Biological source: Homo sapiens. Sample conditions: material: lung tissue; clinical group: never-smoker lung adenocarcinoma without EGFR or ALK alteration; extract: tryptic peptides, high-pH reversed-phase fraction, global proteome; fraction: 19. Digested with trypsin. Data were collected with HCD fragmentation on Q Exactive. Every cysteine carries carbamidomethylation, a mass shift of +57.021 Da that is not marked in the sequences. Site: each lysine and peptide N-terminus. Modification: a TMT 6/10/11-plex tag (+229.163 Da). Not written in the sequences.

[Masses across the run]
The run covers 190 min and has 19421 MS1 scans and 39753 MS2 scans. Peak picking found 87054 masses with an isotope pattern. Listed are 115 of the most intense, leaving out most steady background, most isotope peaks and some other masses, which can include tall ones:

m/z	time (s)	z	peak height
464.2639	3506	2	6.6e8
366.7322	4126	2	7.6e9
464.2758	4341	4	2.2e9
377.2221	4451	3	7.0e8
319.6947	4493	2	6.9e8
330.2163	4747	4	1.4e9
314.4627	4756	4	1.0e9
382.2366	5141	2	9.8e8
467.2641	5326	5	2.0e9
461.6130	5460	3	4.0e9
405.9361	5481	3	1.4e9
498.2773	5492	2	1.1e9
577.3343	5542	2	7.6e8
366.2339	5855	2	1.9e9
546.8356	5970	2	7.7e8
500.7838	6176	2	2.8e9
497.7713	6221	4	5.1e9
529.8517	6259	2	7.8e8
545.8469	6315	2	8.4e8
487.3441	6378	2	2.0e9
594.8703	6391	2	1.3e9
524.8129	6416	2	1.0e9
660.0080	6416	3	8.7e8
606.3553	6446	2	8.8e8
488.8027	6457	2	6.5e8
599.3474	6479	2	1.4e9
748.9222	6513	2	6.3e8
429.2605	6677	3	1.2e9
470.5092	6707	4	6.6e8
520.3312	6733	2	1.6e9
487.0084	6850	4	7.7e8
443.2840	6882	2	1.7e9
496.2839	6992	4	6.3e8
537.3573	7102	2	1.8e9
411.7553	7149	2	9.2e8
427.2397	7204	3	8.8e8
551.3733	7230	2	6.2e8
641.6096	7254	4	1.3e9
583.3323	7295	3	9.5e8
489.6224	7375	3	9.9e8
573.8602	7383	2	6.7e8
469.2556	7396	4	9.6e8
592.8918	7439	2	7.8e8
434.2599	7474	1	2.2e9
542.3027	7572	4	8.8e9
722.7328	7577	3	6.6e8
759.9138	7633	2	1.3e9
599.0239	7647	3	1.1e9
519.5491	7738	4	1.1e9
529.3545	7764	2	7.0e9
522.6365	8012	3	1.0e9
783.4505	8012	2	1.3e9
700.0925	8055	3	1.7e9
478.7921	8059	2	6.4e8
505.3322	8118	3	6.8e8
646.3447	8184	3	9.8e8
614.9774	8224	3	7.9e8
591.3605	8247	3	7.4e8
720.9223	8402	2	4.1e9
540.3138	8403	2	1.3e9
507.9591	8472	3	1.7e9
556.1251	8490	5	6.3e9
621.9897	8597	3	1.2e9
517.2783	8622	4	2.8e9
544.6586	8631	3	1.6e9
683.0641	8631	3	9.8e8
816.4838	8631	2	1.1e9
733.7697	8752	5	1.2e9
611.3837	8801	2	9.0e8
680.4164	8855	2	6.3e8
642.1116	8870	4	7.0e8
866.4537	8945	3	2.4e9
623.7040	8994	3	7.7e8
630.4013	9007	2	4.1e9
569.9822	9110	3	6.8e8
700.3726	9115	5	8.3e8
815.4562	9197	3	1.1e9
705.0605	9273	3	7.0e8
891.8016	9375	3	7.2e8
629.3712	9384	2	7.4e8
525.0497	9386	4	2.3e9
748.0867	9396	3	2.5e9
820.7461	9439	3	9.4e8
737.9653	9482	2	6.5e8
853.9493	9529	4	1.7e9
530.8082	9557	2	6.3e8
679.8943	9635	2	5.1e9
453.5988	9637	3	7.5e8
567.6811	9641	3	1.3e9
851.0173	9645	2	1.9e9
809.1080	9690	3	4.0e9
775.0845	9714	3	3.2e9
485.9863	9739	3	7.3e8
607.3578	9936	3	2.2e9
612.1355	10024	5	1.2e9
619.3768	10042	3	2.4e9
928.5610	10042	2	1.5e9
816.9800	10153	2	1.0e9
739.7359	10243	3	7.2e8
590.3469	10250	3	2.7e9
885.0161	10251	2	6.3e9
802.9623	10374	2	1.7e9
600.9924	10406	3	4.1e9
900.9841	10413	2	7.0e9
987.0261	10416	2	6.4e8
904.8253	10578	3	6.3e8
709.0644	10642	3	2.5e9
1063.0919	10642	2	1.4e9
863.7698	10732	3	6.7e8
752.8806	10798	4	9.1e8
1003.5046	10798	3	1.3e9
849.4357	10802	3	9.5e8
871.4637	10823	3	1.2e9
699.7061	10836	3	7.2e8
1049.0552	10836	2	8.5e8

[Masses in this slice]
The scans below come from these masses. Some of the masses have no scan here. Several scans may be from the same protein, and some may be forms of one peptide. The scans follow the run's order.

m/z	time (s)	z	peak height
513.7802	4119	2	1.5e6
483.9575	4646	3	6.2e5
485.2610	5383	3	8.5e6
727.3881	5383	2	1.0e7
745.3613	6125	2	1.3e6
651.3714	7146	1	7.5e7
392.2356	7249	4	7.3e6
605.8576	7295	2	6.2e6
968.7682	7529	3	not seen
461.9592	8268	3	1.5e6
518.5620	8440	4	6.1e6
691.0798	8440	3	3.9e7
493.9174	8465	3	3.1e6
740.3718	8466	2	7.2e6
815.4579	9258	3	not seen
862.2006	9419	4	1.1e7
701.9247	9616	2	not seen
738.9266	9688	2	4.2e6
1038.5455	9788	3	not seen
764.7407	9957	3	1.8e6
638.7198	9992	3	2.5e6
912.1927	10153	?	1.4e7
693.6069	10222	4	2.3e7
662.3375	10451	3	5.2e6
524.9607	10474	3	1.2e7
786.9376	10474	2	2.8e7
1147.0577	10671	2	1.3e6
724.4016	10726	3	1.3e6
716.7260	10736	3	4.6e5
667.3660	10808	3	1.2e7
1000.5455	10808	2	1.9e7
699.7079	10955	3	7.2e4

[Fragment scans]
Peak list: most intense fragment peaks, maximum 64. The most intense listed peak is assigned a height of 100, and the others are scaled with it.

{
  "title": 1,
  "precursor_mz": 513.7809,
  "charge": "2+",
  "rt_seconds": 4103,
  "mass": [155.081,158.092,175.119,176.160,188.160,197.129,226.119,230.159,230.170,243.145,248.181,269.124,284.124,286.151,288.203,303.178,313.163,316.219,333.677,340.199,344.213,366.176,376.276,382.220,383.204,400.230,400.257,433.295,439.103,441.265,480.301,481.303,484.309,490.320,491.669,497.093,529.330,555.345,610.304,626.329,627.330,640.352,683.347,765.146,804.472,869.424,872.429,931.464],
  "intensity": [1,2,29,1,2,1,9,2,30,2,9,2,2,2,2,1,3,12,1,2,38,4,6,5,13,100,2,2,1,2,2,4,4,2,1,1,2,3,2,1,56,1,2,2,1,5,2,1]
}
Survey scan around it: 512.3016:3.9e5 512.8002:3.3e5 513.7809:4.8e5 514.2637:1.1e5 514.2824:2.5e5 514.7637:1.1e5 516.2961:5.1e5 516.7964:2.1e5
Possible peptides:
- NPADPQR [0.95]
From: EGF-containing fibulin-like extracellular matrix protein 1 (EFEMP1, Q12805)
Annotated peaks:
y1 +R	175.119
y2 +Q	303.178
y3 +P	400.230
y6 +PAD	683.347
b1 +N	344.213
b2 +P	441.265
b4 +AD	627.330
y1-NH3	158.092
y2-NH3	286.151
y3-H2O	382.220
y3-NH3	383.204
b4-NH3	610.304
a1	316.219
a3	484.309
int PQ	226.119
int PAD	284.124
whole tag	230.170

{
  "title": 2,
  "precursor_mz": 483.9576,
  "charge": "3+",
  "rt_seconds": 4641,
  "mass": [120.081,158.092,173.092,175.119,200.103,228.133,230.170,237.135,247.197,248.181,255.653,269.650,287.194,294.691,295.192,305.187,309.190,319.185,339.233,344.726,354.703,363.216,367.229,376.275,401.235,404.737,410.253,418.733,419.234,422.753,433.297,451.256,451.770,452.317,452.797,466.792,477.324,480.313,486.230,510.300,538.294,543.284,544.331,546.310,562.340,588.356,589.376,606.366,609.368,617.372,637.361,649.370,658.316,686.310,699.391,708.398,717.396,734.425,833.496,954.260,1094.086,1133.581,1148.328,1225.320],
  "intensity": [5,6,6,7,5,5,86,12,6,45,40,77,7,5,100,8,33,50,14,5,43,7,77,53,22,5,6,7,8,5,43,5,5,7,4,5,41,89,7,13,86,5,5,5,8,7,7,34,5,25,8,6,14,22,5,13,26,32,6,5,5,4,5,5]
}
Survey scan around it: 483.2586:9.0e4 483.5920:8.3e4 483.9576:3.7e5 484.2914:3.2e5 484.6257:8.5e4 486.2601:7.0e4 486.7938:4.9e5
Possible peptides:
- HLHVQETK [0.99]
From: RAF proto-oncogene serine/threonine-protein kinase (RAF1, P04049)
Annotated peaks:
y1 +K	376.275
y2 +T	477.324
y3 +E	606.366
y4 +Q	734.425
y5 +V	833.496
b1 +H	367.229
b2 +L	480.313
b3 +H	617.372
b3++	309.190
b5++ +VQ	422.753
y3-H2O	588.356
y4-NH3	717.396
a1	339.233
a2	452.317
a3	589.376
whole tag	230.170

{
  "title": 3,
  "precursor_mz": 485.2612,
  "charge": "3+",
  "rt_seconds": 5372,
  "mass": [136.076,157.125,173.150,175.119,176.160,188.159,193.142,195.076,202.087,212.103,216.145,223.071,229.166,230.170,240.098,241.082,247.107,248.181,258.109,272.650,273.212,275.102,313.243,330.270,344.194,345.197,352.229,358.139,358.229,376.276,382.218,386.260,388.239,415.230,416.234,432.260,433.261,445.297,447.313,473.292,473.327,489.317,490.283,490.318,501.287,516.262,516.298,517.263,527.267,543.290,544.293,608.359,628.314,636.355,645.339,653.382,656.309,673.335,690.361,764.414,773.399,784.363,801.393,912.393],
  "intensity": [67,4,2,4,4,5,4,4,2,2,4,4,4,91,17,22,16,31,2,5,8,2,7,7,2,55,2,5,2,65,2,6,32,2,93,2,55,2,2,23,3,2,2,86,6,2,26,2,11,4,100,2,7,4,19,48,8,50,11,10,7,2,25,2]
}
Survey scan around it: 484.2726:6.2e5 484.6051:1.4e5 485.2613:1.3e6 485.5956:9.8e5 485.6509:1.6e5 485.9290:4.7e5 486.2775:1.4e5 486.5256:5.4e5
Possible peptides:
- DAQEQYNK [0.99]
From: Protein diaphanous homolog 1 (DIAPH1, O60610)
Annotated peaks:
y1 +K	376.276
y2 +N	490.318
y3 +Y	653.382
b1 +D	345.197
b2 +A	416.234
b3 +Q	544.293
b4 +E	673.335
b5 +Q	801.393
y2-NH3	473.292
y3-NH3	636.355
y4-NH3	764.414
b3-NH3	527.267
b4-NH3	656.309
b5-NH3	784.363
a2	388.239
a3	516.298
a4	645.339
a5	773.399
int QE-H2O	240.098
int QE	258.109
immonium Y	136.076
whole tag	230.170

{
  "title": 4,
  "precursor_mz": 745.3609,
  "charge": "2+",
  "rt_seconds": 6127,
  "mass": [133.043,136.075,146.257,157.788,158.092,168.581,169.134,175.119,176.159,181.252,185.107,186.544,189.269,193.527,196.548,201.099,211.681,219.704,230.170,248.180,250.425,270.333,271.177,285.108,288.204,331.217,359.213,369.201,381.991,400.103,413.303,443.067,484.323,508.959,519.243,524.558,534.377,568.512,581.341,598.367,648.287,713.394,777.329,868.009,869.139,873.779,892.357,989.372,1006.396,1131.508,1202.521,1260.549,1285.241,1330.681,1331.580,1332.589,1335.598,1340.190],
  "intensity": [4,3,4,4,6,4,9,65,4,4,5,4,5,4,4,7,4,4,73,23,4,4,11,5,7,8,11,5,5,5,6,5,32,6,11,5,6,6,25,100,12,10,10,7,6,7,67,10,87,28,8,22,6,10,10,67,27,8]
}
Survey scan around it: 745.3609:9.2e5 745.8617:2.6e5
Possible peptides:
- ECEEDNPVIR [0.99]
From: Kinesin-like protein KIF13B (KIF13B, Q9NQT8)
Annotated peaks:
y1 +R	175.119
y2 +I	288.204
y4 +PV	484.323
y5 +N	598.367
y6 +D	713.394
y9 +CEE	1131.508
b1 +E	359.213
b2 +C	519.243
b3 +E	648.287
b4 +E	777.329
b5 +D	892.357
b6 +N	1006.396
b8 +PV	1202.521
y1-NH3	158.092
y2-NH3	271.177
y5-NH3	581.341
b6-NH3	989.372
a1	331.217
immonium C(cam)	133.043
whole tag	230.170

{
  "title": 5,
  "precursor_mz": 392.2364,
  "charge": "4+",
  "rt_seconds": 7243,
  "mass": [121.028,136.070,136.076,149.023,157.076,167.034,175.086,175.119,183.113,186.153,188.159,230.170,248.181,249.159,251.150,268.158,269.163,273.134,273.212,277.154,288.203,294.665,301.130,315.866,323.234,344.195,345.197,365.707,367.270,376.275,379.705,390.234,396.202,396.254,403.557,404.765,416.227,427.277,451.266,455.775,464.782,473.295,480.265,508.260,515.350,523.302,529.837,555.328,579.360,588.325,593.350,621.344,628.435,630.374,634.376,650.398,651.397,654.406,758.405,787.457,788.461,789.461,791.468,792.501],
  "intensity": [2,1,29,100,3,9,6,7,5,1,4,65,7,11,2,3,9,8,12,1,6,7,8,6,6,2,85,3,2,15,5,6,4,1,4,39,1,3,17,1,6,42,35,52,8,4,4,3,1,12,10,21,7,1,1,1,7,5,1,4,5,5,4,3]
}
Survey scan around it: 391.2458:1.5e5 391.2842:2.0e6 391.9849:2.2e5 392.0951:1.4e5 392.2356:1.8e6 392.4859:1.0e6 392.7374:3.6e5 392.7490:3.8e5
Possible peptides:
- DYLHYIRK [0.99]
From: Small ribosomal subunit protein uS17 (RPS11, P62280)
Annotated peaks:
y1 +K	376.275
y3++ +IR	323.234
y4++ +Y	404.765
y5++ +H	473.295
y5+++	315.866
y6++ +L	529.837
b1 +D	345.197
b2 +Y	508.260
b3 +L	621.344
b4 +H	758.405
b4++	379.705
y2-NH3	515.350
y3-NH3	628.435
y4-NH3++	396.254
y5-NH3++	464.782
a2	480.265
a3	593.350
int YL-CO	249.159
int LH	251.150
int HY-CO	273.134
int YL	277.154
int HY	301.130
immonium Y	136.076
whole tag	230.170

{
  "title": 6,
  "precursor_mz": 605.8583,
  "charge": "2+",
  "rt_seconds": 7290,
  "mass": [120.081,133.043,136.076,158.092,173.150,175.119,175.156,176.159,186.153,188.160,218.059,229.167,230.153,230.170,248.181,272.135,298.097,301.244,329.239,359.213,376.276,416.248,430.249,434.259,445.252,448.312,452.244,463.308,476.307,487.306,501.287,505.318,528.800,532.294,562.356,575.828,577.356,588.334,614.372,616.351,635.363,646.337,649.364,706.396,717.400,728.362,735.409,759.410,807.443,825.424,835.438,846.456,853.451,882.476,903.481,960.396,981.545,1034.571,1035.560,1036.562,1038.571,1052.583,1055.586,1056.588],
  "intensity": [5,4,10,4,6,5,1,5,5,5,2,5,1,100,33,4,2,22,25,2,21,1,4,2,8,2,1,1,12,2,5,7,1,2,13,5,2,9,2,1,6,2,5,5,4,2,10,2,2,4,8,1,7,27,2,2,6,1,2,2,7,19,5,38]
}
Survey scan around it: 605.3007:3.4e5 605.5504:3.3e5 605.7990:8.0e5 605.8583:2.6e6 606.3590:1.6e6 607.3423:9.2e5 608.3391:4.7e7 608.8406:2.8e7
Possible peptides: unknown

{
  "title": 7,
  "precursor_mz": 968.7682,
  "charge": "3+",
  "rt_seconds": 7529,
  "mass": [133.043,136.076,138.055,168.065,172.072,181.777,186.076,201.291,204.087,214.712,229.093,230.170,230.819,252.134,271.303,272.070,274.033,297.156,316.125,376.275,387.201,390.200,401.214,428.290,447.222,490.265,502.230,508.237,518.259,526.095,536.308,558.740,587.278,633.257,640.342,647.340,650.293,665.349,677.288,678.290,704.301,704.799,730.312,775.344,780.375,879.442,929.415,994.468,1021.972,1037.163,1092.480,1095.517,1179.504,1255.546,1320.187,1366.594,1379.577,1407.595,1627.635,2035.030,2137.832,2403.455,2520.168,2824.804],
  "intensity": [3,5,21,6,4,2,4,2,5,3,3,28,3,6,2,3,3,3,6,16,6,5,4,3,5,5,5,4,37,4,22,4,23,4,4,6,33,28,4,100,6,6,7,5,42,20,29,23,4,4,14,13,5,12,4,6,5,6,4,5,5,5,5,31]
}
Possible peptides:
- CGACPPGYSGNGIQCTDVDECK with an M+1 precursor [0.99]
From: Thrombospondin-1 (THBS1, P07996)
Annotated peaks:
y1 +K	376.275
y2 +C	536.308
y3 +E	665.349
y4 +D	780.375
y5 +V	879.442
y6 +D	994.468
y7 +T	1095.517
y8 +C	1255.546
b1 +C	390.200
b2 +G	447.222
b3 +A	518.259
b4 +C	678.290
b5 +P	775.344
b7 +PG	929.415
b8 +Y	1092.480
b9 +S	1179.504
b12 +GNG	1407.595
y3-H2O	647.340
a3	490.265
a4	650.293
int GN	172.072
int GNG	229.093
int PPG	252.134
int SGNG	316.125
int PPGYS	502.230
immonium C(cam)	133.043
immonium Y	136.076
whole tag	230.170

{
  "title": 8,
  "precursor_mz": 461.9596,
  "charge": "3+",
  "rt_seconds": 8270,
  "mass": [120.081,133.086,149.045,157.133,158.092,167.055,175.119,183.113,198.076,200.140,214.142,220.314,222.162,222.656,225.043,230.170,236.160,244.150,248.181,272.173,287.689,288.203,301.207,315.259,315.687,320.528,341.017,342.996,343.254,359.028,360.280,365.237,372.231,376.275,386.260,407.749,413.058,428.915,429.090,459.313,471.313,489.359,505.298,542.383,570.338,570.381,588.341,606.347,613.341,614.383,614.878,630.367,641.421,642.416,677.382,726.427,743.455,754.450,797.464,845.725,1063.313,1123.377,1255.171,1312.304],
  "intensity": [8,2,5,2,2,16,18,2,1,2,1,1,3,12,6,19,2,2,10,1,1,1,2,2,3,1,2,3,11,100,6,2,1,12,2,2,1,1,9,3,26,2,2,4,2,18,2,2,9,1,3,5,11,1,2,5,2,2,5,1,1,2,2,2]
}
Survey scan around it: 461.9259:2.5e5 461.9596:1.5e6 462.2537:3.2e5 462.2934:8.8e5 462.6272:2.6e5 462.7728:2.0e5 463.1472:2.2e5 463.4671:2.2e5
Possible peptides:
- LQVALGELRR [0.99]
From: E3 ubiquitin-protein ligase TRIM21 (TRIM21, P19474)
Annotated peaks:
y1 +R	175.119
y3++ +LR	222.656
y5 +GE	630.367
y5++	315.687
y6 +L	743.455
y6++	372.231
y7++ +A	407.749
b1 +L	343.254
b2 +Q	471.313
b3 +V	570.381
b4 +A	641.421
y1-NH3	158.092
y3-NH3++	214.142
y5-NH3	613.341
y6-NH3	726.427
y7-NH3	797.464
a1	315.259
a3	542.383
whole tag	230.170

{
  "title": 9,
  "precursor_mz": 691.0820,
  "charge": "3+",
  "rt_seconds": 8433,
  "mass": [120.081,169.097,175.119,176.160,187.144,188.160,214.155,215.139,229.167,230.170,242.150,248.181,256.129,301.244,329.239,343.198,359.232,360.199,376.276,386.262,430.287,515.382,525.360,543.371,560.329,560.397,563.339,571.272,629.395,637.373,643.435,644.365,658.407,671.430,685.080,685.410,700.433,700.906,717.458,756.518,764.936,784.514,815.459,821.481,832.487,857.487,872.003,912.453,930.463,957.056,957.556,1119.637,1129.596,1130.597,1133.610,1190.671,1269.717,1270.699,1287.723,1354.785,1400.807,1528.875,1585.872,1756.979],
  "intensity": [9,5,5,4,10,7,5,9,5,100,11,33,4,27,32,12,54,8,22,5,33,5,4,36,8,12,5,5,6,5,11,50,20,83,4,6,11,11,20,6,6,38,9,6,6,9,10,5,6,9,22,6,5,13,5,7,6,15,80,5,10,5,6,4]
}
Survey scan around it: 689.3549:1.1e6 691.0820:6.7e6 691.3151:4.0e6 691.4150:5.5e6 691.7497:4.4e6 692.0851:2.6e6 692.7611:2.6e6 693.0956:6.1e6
Possible peptides:
- VTLQIPASSLDANRK [0.99]
From: Kinesin-like protein KIF13B (KIF13B, Q9NQT8)
Annotated peaks:
y1 +K	376.276
y4 +ANR	717.458
y4++	359.232
y5 +D	832.487
y8 +SSL	1119.637
y9 +A	1190.671
y10 +P	1287.723
y10++	644.365
y11 +I	1400.807
y11++	700.906
y12 +Q	1528.875
y12++	764.936
y13++ +L	821.481
y14++ +T	872.003
b1 +V	329.239
b2 +T	430.287
b3 +L	543.371
b4 +Q	671.430
b5 +I	784.514
b11	1354.785
y3-NH3	629.395
y4-NH3	700.433
y5-NH3	815.459
y10-H2O	1269.717
y10-NH3	1270.699
b3-H2O	525.360
a1	301.244
a4	643.435
a5	756.518
prec-H2O+++	685.080
prec-NH3+++	685.410
int PA	169.097
int TL-CO	187.144
int LQ-CO	214.155
int TL	215.139
int LQ	242.150
int PAS	256.129
int TLQ	343.198
int PASSLD	571.272
whole tag	230.170

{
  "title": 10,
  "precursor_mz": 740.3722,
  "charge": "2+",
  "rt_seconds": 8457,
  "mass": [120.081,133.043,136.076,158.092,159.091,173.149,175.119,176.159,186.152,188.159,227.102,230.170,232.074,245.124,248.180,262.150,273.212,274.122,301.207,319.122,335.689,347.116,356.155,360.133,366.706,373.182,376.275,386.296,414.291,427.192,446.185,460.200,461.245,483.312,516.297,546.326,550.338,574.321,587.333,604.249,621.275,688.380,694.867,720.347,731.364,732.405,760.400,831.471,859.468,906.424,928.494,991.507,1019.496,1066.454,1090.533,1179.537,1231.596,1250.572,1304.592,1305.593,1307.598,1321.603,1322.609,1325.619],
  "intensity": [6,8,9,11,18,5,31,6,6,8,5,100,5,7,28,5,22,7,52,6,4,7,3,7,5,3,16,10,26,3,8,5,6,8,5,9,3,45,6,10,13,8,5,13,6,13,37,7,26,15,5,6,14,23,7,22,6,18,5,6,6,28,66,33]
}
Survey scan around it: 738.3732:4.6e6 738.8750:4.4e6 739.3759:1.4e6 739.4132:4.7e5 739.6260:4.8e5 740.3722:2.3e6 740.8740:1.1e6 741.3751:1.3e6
Possible peptides:
- ALCWVCAQSR [0.99]
From: E3 ubiquitin-protein ligase TRIM21 (TRIM21, P19474)
Annotated peaks:
y1 +R	175.119
y2 +S	262.150
y4 +AQ	461.245
y5 +C	621.275
y6 +V	720.347
y7 +W	906.424
y8 +C	1066.454
y9 +L	1179.537
b1 +A	301.207
b2 +L	414.291
b3 +C	574.321
b4 +W	760.400
b5 +V	859.468
b6 +C	1019.496
b7 +A	1090.533
y1-NH3	158.092
y2-NH3	245.124
y3-NH3	373.182
y5-NH3	604.249
a1	273.212
a2	386.296
a3	546.326
a4	732.405
a5	831.471
a6	991.507
prec-H2O++	731.364
int CA	232.074
int LC	274.122
int CW-CO	319.122
int CW	347.116
int CAQ	360.133
int CWV	446.185
int LCW	460.200
immonium C(cam)	133.043
immonium W	159.091
whole tag	230.170

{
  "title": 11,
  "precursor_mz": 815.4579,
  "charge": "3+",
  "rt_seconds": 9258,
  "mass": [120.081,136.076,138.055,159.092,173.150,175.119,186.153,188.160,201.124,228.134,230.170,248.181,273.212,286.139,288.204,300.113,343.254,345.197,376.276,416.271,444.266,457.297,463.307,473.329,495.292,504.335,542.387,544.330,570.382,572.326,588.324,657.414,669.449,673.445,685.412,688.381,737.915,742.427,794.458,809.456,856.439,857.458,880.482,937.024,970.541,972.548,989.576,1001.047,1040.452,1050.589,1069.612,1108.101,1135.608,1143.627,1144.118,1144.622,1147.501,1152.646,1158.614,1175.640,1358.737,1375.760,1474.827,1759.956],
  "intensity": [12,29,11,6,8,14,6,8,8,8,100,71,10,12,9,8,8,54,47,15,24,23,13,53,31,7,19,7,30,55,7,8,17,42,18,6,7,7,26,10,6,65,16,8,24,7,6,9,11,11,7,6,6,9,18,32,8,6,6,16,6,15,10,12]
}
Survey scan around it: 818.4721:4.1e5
Possible peptides:
- DVQIGDIVTVGECRPLSK [0.99]
From: Small ribosomal subunit protein uS17 (RPS11, P62280)
Annotated peaks:
y1 +K	376.276
y2 +S	463.307
y4 +PL	673.445
y6 +CR	989.576
y6++	495.292
y8 +GE	1175.640
y8++	588.324
y10 +TV	1375.760
y10++	688.381
y11 +V	1474.827
y11++	737.915
y12++ +I	794.458
y14 +GD	1759.956
y14++	880.482
y15++ +I	937.024
y16++ +Q	1001.047
y17++ +V	1050.589
b1 +D	345.197
b2 +V	444.266
b3 +Q	572.326
b4 +I	685.412
b5 +G	742.427
b6 +D	857.458
b7 +I	970.541
b8 +V	1069.612
y6-NH3	972.548
y8-NH3	1158.614
y10-NH3	1358.737
b9-H2O	1152.646
a2	416.271
a3	544.330
a4	657.414
prec-H2O+++	809.456
int VT	201.124
int VQ	228.134
int IGD	286.139
whole tag	230.170

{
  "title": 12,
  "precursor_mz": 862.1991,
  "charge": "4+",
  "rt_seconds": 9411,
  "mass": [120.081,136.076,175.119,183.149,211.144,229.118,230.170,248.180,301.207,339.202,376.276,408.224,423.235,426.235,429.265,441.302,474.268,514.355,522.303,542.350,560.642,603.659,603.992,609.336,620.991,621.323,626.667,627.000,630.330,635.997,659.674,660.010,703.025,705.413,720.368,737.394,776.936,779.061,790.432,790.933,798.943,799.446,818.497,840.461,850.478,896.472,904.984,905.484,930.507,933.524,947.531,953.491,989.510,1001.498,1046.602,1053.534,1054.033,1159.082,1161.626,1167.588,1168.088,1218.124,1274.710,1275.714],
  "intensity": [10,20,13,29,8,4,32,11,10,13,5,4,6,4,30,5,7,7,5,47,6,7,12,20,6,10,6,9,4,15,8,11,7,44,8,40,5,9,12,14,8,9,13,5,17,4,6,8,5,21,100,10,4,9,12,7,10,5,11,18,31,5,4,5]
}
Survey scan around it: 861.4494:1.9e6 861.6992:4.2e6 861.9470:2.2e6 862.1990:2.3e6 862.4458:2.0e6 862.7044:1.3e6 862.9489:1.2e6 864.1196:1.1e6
Possible peptides:
- AQLYIDCEKM[+15.9949]ENAELDVPIQSVFTR with an M+2 precursor [0.95]
From: Thrombospondin-1 (THBS1, P07996)
Annotated peaks:
y1 +R	175.119
y3 +FT	423.235
y4 +V	522.303
y5 +S	609.336
y6 +Q	737.394
y7 +I	850.478
y8 +P	947.531
y8++	474.268
y9 +V	1046.602
y10 +D	1161.626
y11 +L	1274.710
b1 +A	301.207
b2 +Q	429.265
b3 +L	542.350
b4 +Y	705.413
b5 +I	818.497
b6 +D	933.524
b9++ +CEK	790.432
y6-NH3	720.368
y8-NH3	930.507
y18-NH3++	1167.588
a3	514.355
int PI-CO	183.149
int PI	211.144
int ID	229.118
int PIQ	339.202
int PIQS	426.235
immonium F	120.081
immonium Y	136.076
whole tag	230.170
b9++ 13C	790.933
y18-NH3++ 13C	1168.088
y11 13C	1275.714

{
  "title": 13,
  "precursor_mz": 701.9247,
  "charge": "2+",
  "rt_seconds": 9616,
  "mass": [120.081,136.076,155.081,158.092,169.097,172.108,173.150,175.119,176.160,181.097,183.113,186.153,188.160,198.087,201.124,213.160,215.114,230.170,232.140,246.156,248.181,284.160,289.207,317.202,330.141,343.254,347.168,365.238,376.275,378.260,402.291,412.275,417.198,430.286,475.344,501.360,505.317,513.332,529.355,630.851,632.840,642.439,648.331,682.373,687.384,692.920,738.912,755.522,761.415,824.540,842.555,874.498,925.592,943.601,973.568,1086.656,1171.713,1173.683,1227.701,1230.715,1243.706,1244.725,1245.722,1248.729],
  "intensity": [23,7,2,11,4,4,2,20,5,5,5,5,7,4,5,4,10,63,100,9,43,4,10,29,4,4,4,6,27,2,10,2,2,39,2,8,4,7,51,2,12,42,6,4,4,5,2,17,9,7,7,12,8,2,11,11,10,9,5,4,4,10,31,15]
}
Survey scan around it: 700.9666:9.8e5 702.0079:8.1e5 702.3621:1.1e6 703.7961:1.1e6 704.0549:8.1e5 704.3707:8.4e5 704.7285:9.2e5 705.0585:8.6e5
Possible peptides:
- SLVIISTLDGR [0.99]
From: Eukaryotic translation initiation factor 2-alpha kinase 3 (EIF2AK3, Q9NZJ5)
Annotated peaks:
y1 +R	175.119
y2 +G	232.140
y3 +D	347.168
y6 +STL	648.331
y7 +I	761.415
y8 +I	874.498
y9 +V	973.568
y10 +L	1086.656
b1 +S	317.202
b2 +L	430.286
b3 +V	529.355
b4 +I	642.439
b5 +I	755.522
b6 +S	842.555
b7 +T	943.601
b9 +LD	1171.713
y1-NH3	158.092
y2-NH3	215.114
y3-NH3	330.141
b2-H2O	412.275
b6-H2O	824.540
b7-H2O	925.592
a1	289.207
a2	402.291
a3	501.360
prec-H2O++	692.920
int IS-H2O	183.113
int IS	201.124
int LV	213.160
int STLD	417.198
whole tag	230.170

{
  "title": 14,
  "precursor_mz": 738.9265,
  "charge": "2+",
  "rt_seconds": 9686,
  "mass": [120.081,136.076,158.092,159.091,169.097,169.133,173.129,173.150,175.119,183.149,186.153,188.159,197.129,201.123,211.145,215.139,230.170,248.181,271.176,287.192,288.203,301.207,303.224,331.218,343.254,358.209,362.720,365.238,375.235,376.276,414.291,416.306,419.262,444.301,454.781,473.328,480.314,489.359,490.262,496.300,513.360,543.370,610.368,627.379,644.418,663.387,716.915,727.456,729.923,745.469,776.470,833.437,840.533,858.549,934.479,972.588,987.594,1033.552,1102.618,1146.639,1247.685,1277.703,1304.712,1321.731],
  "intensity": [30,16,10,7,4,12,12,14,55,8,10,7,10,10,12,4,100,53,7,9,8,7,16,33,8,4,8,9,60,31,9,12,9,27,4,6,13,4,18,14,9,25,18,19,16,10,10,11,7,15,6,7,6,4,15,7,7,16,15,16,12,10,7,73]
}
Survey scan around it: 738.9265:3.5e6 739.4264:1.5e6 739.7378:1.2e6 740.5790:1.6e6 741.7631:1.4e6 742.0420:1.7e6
Possible peptides:
- TIVTTLQ[+0.9840]DSIR [0.99]
From: Thrombospondin-1 (THBS1, P07996)
Annotated peaks:
y1 +R	175.119
y2 +I	288.203
y3 +S	375.235
y4 +D	490.262
y7 +TLQ[+0.9840]	833.437
y8 +T	934.479
y9 +V	1033.552
y10 +I	1146.639
b1 +T	331.218
b2 +I	444.301
b3 +V	543.370
b4 +T	644.418
b5 +T	745.469
b6 +L	858.549
b7 +Q[+0.9840]	987.594
b8 +D	1102.618
y1-NH3	158.092
y2-NH3	271.176
y3-NH3	358.209
b5-H2O	727.456
b6-H2O	840.533
a1	303.224
a2	416.306
prec-H2O++	729.923
whole tag	230.170

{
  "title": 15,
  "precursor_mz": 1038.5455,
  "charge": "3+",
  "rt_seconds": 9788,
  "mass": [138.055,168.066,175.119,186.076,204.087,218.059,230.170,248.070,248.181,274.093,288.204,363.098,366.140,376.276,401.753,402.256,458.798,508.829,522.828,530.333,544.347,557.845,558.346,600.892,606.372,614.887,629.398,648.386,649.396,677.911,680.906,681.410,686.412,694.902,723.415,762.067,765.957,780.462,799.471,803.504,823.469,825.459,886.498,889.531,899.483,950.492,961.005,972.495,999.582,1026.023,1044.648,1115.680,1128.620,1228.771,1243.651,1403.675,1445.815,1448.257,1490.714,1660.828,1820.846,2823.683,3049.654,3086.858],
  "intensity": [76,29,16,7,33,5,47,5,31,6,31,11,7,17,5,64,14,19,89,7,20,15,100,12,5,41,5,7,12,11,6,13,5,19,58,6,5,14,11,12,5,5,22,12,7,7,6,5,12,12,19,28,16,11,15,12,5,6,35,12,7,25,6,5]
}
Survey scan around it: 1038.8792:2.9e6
Possible peptides:
- TKDLQAICGISCDELSSM[+15.9949]VLELR with an M+1 precursor [0.99]
From: Thrombospondin-1 (THBS1, P07996)
Annotated peaks:
y1 +R	175.119
y2 +L	288.204
y4 +LE	530.333
y5 +V	629.398
y8 +SSM[+15.9949]	950.492
b3 +TKD	803.504
b3++	402.256
b4++ +L	458.798
b5 +Q	1044.648
b5++	522.828
b6 +A	1115.680
b6++	558.346
b7 +I	1228.771
b7++	614.887
b8++ +C	694.902
b9 +G	1445.815
b9++	723.415
b11++ +IS	823.469
b13++ +CD	961.005
y7-CH4SO	799.471
y8-CH4SO	886.498
y9-CH4SO	999.582
y11-CH4SO	1243.651
y13-CH4SO	1490.714
y15-CH4SO	1660.828
y16-CH4SO	1820.846
b7-NH3++	606.372
int CG	218.059
int SC	248.070
int SCD	363.098
whole tag	230.170

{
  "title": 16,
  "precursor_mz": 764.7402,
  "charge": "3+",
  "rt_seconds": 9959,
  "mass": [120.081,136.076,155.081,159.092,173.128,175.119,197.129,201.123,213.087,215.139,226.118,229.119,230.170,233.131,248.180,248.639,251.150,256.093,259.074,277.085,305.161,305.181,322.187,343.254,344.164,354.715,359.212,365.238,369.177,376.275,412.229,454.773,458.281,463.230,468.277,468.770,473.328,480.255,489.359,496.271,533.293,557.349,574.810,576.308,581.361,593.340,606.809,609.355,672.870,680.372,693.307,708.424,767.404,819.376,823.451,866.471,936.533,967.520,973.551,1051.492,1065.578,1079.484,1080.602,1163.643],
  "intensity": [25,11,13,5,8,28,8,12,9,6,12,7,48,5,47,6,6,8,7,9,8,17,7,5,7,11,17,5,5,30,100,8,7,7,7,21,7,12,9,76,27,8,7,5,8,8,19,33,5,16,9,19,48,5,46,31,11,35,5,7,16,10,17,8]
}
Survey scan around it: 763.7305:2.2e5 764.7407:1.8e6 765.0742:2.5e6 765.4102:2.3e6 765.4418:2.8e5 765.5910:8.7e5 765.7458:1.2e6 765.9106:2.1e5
Possible peptides:
- EHIVDLEM[+15.9949]LTVSSIGTFR [0.99]
From: EGF-containing fibulin-like extracellular matrix protein 1 (EFEMP1, Q12805)
Annotated peaks:
y1 +R	175.119
y2 +F	322.187
y4 +GT	480.255
y5 +I	593.340
y6 +S	680.372
y7 +S	767.404
y8 +V	866.471
y9 +T	967.520
y10 +L	1080.602
b1 +E	359.212
b2 +H	496.271
b2++	248.639
b3 +I	609.355
b3++	305.181
b4 +V	708.424
b4++	354.715
b5 +D	823.451
b5++	412.229
b6 +L	936.533
b6++	468.770
b7 +E	1065.578
b7++	533.293
b8++ +M[+15.9949]	606.809
y2-NH3	305.161
y4-NH3	463.230
y5-NH3	576.308
y11-CH4SO	1163.643
a2	468.277
a3	581.361
int TV-CO	173.128
int LT-H2O	197.129
int TV	201.123
int LT	215.139
int DL	229.119
int HI	251.150
int EM[+15.9949]-H2O	259.074
int EM[+15.9949]	277.085
immonium F	120.081
whole tag	230.170

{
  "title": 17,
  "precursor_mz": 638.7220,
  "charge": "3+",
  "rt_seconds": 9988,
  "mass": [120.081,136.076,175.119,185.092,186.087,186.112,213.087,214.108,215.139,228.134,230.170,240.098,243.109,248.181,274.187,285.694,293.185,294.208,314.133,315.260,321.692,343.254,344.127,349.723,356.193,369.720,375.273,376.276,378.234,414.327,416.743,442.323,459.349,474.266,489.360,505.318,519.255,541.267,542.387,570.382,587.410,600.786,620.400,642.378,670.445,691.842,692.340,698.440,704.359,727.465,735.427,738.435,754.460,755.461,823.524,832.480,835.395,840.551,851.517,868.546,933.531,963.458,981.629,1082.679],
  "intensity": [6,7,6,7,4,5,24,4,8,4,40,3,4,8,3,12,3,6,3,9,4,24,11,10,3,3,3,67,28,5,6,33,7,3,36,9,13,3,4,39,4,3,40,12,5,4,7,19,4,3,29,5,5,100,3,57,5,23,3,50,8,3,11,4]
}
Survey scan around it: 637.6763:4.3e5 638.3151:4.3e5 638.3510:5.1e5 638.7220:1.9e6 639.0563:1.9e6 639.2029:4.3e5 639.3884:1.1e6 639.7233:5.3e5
Possible peptides:
- LVQQGLLTPDMLK [0.99]
From: ATP-dependent RNA helicase SUPV3L1, mitochondrial (SUPV3L1, Q8IYB8)
Annotated peaks:
y1 +K	376.276
y2 +L	489.360
y3 +M	620.400
y4 +D	735.427
y5 +P	832.480
y5++	416.743
y6 +T	933.531
b1 +L	343.254
b2 +V	442.323
b3 +Q	570.382
b4 +Q	698.440
b5 +G	755.461
b6 +L	868.546
b7 +L	981.629
b8 +T	1082.679
b5-NH3	738.435
b6-NH3	851.517
a1	315.260
a2	414.327
a3	542.387
a4	670.445
a5	727.465
a6	840.551
int PD-CO	185.092
int QG	186.087
int PD	213.087
int LT	215.139
int VQ	228.134
int TPD	314.133
int PDM	344.127
int VQQ	356.193
whole tag	230.170

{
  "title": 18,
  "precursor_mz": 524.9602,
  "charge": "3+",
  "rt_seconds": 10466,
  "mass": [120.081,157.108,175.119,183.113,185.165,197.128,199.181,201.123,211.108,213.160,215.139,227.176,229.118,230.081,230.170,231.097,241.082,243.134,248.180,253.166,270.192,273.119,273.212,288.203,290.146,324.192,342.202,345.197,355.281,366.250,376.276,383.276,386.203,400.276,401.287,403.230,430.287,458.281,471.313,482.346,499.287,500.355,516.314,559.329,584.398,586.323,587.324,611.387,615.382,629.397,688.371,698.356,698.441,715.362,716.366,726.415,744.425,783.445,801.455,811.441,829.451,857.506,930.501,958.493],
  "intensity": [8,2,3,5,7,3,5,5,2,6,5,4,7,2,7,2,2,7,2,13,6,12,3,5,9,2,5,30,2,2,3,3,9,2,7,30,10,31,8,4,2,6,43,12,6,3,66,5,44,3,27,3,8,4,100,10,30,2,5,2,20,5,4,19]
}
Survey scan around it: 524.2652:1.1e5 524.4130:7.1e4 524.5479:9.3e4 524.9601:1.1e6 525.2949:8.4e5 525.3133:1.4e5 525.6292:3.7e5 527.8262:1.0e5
Possible peptides:
- DLEELEVILRD [0.99]
From: Regulator of microtubule dynamics protein 3 (RMDN3, Q96TC7)
Annotated peaks:
y2 +RD	290.146
y3 +L	403.230
y4 +I	516.314
y5 +V	615.382
y6 +E	744.425
y7 +L	857.506
b1 +D	345.197
b2 +L	458.281
b3 +E	587.324
b4 +E	716.366
b5 +L	829.451
b6 +E	958.493
y2-NH3	273.119
y3-NH3	386.203
y4-NH3	499.287
y6-H2O	726.415
b4-H2O	698.356
b5-H2O	811.441
a2	430.287
a3	559.329
a4	688.371
a5	801.455
a6	930.501
int VI-CO	185.165
int IL-CO	199.181
int EV-CO	201.123
int EV-H2O	211.108
int VI	213.160
int LE-CO	215.139
int IL	227.176
int EV	229.118
int LE	243.134
int LR	270.192
int LEV-H2O	324.192
int LEV	342.202
int ILR	383.276
int VILR	482.346
whole tag	230.170

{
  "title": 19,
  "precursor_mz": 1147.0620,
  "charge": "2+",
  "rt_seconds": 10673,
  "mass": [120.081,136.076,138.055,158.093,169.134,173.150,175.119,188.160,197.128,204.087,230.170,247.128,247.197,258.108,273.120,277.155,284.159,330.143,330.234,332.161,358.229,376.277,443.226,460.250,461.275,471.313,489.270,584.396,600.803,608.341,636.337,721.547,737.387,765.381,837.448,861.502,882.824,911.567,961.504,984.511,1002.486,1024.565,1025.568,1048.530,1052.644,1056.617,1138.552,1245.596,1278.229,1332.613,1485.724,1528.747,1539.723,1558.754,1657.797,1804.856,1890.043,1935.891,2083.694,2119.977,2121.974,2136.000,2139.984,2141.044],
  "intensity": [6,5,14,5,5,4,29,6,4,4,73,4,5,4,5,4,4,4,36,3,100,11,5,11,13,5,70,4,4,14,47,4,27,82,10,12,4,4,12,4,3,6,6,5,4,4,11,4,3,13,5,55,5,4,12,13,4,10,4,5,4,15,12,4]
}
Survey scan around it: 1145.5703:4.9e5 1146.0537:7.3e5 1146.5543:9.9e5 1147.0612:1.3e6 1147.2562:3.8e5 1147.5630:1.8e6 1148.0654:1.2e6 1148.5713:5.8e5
Possible peptides:
- QMFEPVSCTFTYLLGDR [0.99]
From: Persulfide dioxygenase ETHE1, mitochondrial (ETHE1, O95571)
Annotated peaks:
y1 +R	175.119
y4 +LGD	460.250
y7 +TYL	837.448
y8 +F	984.511
y10 +CT	1245.596
y11 +S	1332.613
y13 +PV	1528.747
y14 +E	1657.797
y15 +F	1804.856
y16 +M	1935.891
b1 +Q	358.229
b2 +M	489.270
b3 +F	636.337
b4 +E	765.381
b6 +PV	961.504
b7 +S	1048.530
y1-NH3	158.093
y2-NH3	273.120
y3-NH3	330.143
y4-NH3	443.226
b11-H2O	1539.723
a1	330.234
a2	461.275
a3	608.341
a4	737.387
prec-NH3++	1138.552
int PV-CO	169.134
int PV	197.128
int YL	277.155
int PVS	284.159
immonium F	120.081
immonium Y	136.076
whole tag	230.170

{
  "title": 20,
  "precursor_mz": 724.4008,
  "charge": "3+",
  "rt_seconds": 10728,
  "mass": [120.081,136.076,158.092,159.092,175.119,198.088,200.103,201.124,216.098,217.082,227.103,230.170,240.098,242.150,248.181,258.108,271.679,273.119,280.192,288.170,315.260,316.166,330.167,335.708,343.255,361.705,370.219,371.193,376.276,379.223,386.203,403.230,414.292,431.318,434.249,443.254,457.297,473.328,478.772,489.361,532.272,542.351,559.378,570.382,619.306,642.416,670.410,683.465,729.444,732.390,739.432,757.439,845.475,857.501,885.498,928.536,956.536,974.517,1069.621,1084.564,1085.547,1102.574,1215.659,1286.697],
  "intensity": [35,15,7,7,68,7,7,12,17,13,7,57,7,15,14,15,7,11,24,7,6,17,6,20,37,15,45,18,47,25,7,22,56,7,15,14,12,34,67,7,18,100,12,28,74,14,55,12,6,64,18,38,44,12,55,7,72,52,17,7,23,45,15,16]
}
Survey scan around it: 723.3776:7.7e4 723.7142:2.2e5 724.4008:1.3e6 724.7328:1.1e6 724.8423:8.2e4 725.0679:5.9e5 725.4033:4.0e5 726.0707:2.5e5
Possible peptides:
- LAQQSQALQELISELDR [0.99]
From: E3 ubiquitin-protein ligase TRIM21 (TRIM21, P19474)
Annotated peaks:
y1 +R	175.119
y3 +LD	403.230
y4 +E	532.272
y5 +S	619.306
y6 +I	732.390
y7 +L	845.475
y8 +E	974.517
y9 +Q	1102.574
y10 +L	1215.659
y11 +A	1286.697
b1 +L	343.255
b2 +A	414.292
b3 +Q	542.351
b4 +Q	670.410
b5 +S	757.439
b6 +Q	885.498
b7 +A	956.536
b8 +L	1069.621
y1-NH3	158.092
y2-NH3	273.119
y3-NH3	386.203
y9-H2O	1084.564
y9-NH3	1085.547
b5-H2O	739.432
a1	315.260
a4	642.416
a5	729.444
a6	857.501
a7	928.536
int QS-H2O	198.088
int AQ	200.103
int IS	201.124
int QS	216.098
int SE	217.082
int QE-H2O	240.098
int LQ	242.150
int QE	258.108
int ISE	330.167
int LQE	371.193
int ELIS	443.254
whole tag	230.170

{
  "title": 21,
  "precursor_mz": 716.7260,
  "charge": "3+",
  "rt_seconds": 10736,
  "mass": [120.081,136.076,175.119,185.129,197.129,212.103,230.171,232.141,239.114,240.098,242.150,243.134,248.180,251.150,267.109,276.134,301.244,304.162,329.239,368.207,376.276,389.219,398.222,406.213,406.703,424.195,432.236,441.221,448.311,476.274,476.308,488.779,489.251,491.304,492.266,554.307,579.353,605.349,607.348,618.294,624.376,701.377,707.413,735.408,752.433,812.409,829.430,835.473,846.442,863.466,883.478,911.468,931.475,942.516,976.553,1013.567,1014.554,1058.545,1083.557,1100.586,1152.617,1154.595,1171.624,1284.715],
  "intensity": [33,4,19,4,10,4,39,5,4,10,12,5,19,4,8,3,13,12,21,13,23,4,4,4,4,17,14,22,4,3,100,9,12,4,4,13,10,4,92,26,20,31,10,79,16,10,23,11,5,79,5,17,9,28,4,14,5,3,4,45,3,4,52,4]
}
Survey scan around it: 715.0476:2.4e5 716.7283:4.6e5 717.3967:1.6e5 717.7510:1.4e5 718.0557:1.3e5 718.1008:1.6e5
Possible peptides:
- VFMQQLASALQFLHER with an M+1 precursor [0.99]
From: Serine/threonine-protein kinase ULK3 (ULK3, Q6PHR2)
Annotated peaks:
y1 +R	175.119
y2 +E	304.162
y3 +H	441.221
y4 +L	554.307
y5 +F	701.377
y6 +Q	829.430
y7 +L	942.516
y9 +SA	1100.586
y10 +A	1171.624
y11 +L	1284.715
b1 +V	329.239
b2 +F	476.308
b3 +M	607.348
b4 +Q	735.408
b5 +Q	863.466
b6 +L	976.553
y3-NH3	424.195
y6-NH3	812.409
y6-H2O++	406.213
y6-NH3++	406.703
y9-NH3	1083.557
y10-NH3	1154.595
b5-NH3	846.442
a1	301.244
a2	448.311
a3	579.353
a4	707.413
a5	835.473
int LA	185.129
int HE-CO	239.114
int QL	242.150
int LH	251.150
int HE	267.109
int QF	276.134
int LQF	389.219
int FLH	398.222
immonium F	120.081
whole tag	230.171

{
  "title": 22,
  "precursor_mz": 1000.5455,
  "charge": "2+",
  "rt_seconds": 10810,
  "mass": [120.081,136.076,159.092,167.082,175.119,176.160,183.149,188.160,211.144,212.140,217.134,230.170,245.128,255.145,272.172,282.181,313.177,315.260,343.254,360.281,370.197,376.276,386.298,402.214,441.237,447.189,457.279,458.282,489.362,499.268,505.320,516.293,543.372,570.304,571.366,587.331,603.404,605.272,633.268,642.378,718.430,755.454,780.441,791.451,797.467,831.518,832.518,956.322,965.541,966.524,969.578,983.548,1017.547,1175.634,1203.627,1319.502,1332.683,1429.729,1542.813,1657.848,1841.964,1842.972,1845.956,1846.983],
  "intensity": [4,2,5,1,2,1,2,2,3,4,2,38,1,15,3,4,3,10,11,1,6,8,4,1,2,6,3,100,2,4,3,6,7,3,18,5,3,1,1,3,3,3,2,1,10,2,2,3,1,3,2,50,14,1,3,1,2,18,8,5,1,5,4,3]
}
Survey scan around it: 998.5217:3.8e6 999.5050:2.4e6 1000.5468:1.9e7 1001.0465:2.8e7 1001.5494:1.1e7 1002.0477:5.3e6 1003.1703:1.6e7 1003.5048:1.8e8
Possible peptides:
- IDIPSFDWPIAPFPR [0.99]
From: 4-aminobutyrate aminotransferase, mitochondrial (ABAT, P80404)
Annotated peaks:
y1 +R	175.119
y2 +P	272.172
y4 +PF	516.293
y5 +A	587.331
y7 +PI	797.467
y8 +W	983.548
y11 +SFD	1332.683
y12 +P	1429.729
y13 +I	1542.813
y14 +D	1657.848
b1 +I	343.254
b2 +D	458.282
b3 +I	571.366
b5 +PS	755.454
b7 +FD	1017.547
b8 +W	1203.627
y2-NH3	255.145
y3-NH3	402.214
y4-NH3	499.268
y5-NH3	570.304
y7-NH3	780.441
y8-NH3	966.524
a1	315.260
a3	543.372
a8	1175.634
int IP-CO	183.149
int IP	211.144
int PF-CO	217.134
int PF	245.128
int PIA	282.181
int PSFD	447.189
int PSFDW	633.268
immonium F	120.081
immonium W	159.092
whole tag	230.170

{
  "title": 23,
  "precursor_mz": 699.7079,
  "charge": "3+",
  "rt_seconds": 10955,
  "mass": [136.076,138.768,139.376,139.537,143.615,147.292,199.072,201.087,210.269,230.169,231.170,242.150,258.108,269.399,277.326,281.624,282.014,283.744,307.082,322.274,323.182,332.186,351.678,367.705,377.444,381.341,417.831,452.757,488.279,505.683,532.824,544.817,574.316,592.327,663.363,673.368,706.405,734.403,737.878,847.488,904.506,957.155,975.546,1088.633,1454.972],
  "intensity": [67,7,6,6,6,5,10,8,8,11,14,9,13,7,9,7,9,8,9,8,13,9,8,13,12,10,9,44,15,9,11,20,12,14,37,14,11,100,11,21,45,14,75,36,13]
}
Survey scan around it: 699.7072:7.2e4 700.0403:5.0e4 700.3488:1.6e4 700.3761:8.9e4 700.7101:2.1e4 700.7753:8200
Possible peptides:
- FQSAAIGALQEASEAYLV [0.90]
From: Histone H3.3 (H3-3A, P84243) (or a close relative)
Annotated peaks:
y2 +LV	231.170
b3 +FQS	592.327
b4 +A	663.363
b5 +A	734.403
b6 +I	847.488
b7 +G	904.506
b8 +A	975.546
b9 +L	1088.633
b3-H2O	574.316
a5	706.405
int EA	201.087
int LQ	242.150
int QE	258.108
immonium Y	136.076
whole tag	230.169

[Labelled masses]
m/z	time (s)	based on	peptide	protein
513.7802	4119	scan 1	NPADPQR	EFEMP1
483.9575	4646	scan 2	HLHVQETK	RAF1
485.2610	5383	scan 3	DAQEQYNK	DIAPH1
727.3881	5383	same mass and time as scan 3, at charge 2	DAQEQYNK	DIAPH1
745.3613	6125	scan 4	ECEEDNPVIR	KIF13B
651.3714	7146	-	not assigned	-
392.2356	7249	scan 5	DYLHYIRK	RPS11
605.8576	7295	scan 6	not assigned	-
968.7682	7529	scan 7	CGACPPGYSGNGIQCTDVDECK with an M+1 precursor	THBS1
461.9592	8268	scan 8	LQVALGELRR	TRIM21
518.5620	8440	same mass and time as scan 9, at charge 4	VTLQIPASSLDANRK	KIF13B
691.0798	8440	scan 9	VTLQIPASSLDANRK	KIF13B
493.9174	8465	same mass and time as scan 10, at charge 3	ALCWVCAQSR	TRIM21
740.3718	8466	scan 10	ALCWVCAQSR	TRIM21
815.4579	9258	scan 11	DVQIGDIVTVGECRPLSK	RPS11
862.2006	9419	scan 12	AQLYIDCEKM[+15.9949]ENAELDVPIQSVFTR with an M+2 precursor	THBS1
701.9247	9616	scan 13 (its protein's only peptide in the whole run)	SLVIISTLDGR	EIF2AK3 (rests on one peptide)
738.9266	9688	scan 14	TIVTTLQ[+0.9840]DSIR	THBS1
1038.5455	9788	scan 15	TKDLQAICGISCDELSSM[+15.9949]VLELR with an M+1 precursor	THBS1
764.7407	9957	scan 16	EHIVDLEM[+15.9949]LTVSSIGTFR	EFEMP1
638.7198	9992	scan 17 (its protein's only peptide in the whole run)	LVQQGLLTPDMLK	SUPV3L1 (rests on one peptide)
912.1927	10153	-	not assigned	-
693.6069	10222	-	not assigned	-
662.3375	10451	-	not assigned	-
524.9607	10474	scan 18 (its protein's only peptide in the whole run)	DLEELEVILRD	RMDN3 (rests on one peptide)
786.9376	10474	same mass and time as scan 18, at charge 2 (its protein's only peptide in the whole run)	DLEELEVILRD	RMDN3 (rests on one peptide)
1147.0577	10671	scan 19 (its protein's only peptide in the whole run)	QMFEPVSCTFTYLLGDR	ETHE1 (rests on one peptide)
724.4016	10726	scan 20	LAQQSQALQELISELDR	TRIM21
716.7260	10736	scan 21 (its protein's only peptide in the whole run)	VFMQQLASALQFLHER with an M+1 precursor	ULK3 (rests on one peptide)
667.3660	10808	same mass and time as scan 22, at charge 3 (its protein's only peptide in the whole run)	IDIPSFDWPIAPFPR	ABAT (rests on one peptide)
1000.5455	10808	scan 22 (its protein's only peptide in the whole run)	IDIPSFDWPIAPFPR	ABAT (rests on one peptide)
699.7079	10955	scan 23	FQSAAIGALQEASEAYLV	H3-3A (or a close relative)

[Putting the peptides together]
- Scans 1 and 16: 2 peptides of EGF-containing fibulin-like extracellular matrix protein 1 (EFEMP1, Q12805). These scans cover residues 142-148 and 460-477 of its 493 residues.
- Scans 4 and 9: 2 peptides of Kinesin-like protein KIF13B (KIF13B, Q9NQT8). These scans cover residues 715-729 and 772-781 of its 1826 residues.
- Scans 5 and 11: 2 peptides of Small ribosomal subunit protein uS17 (RPS11, P62280). These scans cover residues 91-98 and 119-136 of its 158 residues.
- Scans 7, 12, 14 and 15: 4 peptides of Thrombospondin-1 (THBS1, P07996). These scans cover residues 165-189, 263-285, 289-299 and 572-593 of its 1170 residues.
- Scans 8, 10 and 20: 3 peptides of E3 ubiquitin-protein ligase TRIM21 (TRIM21, P19474). These scans cover residues 109-118, 139-148 and 218-234 of its 475 residues.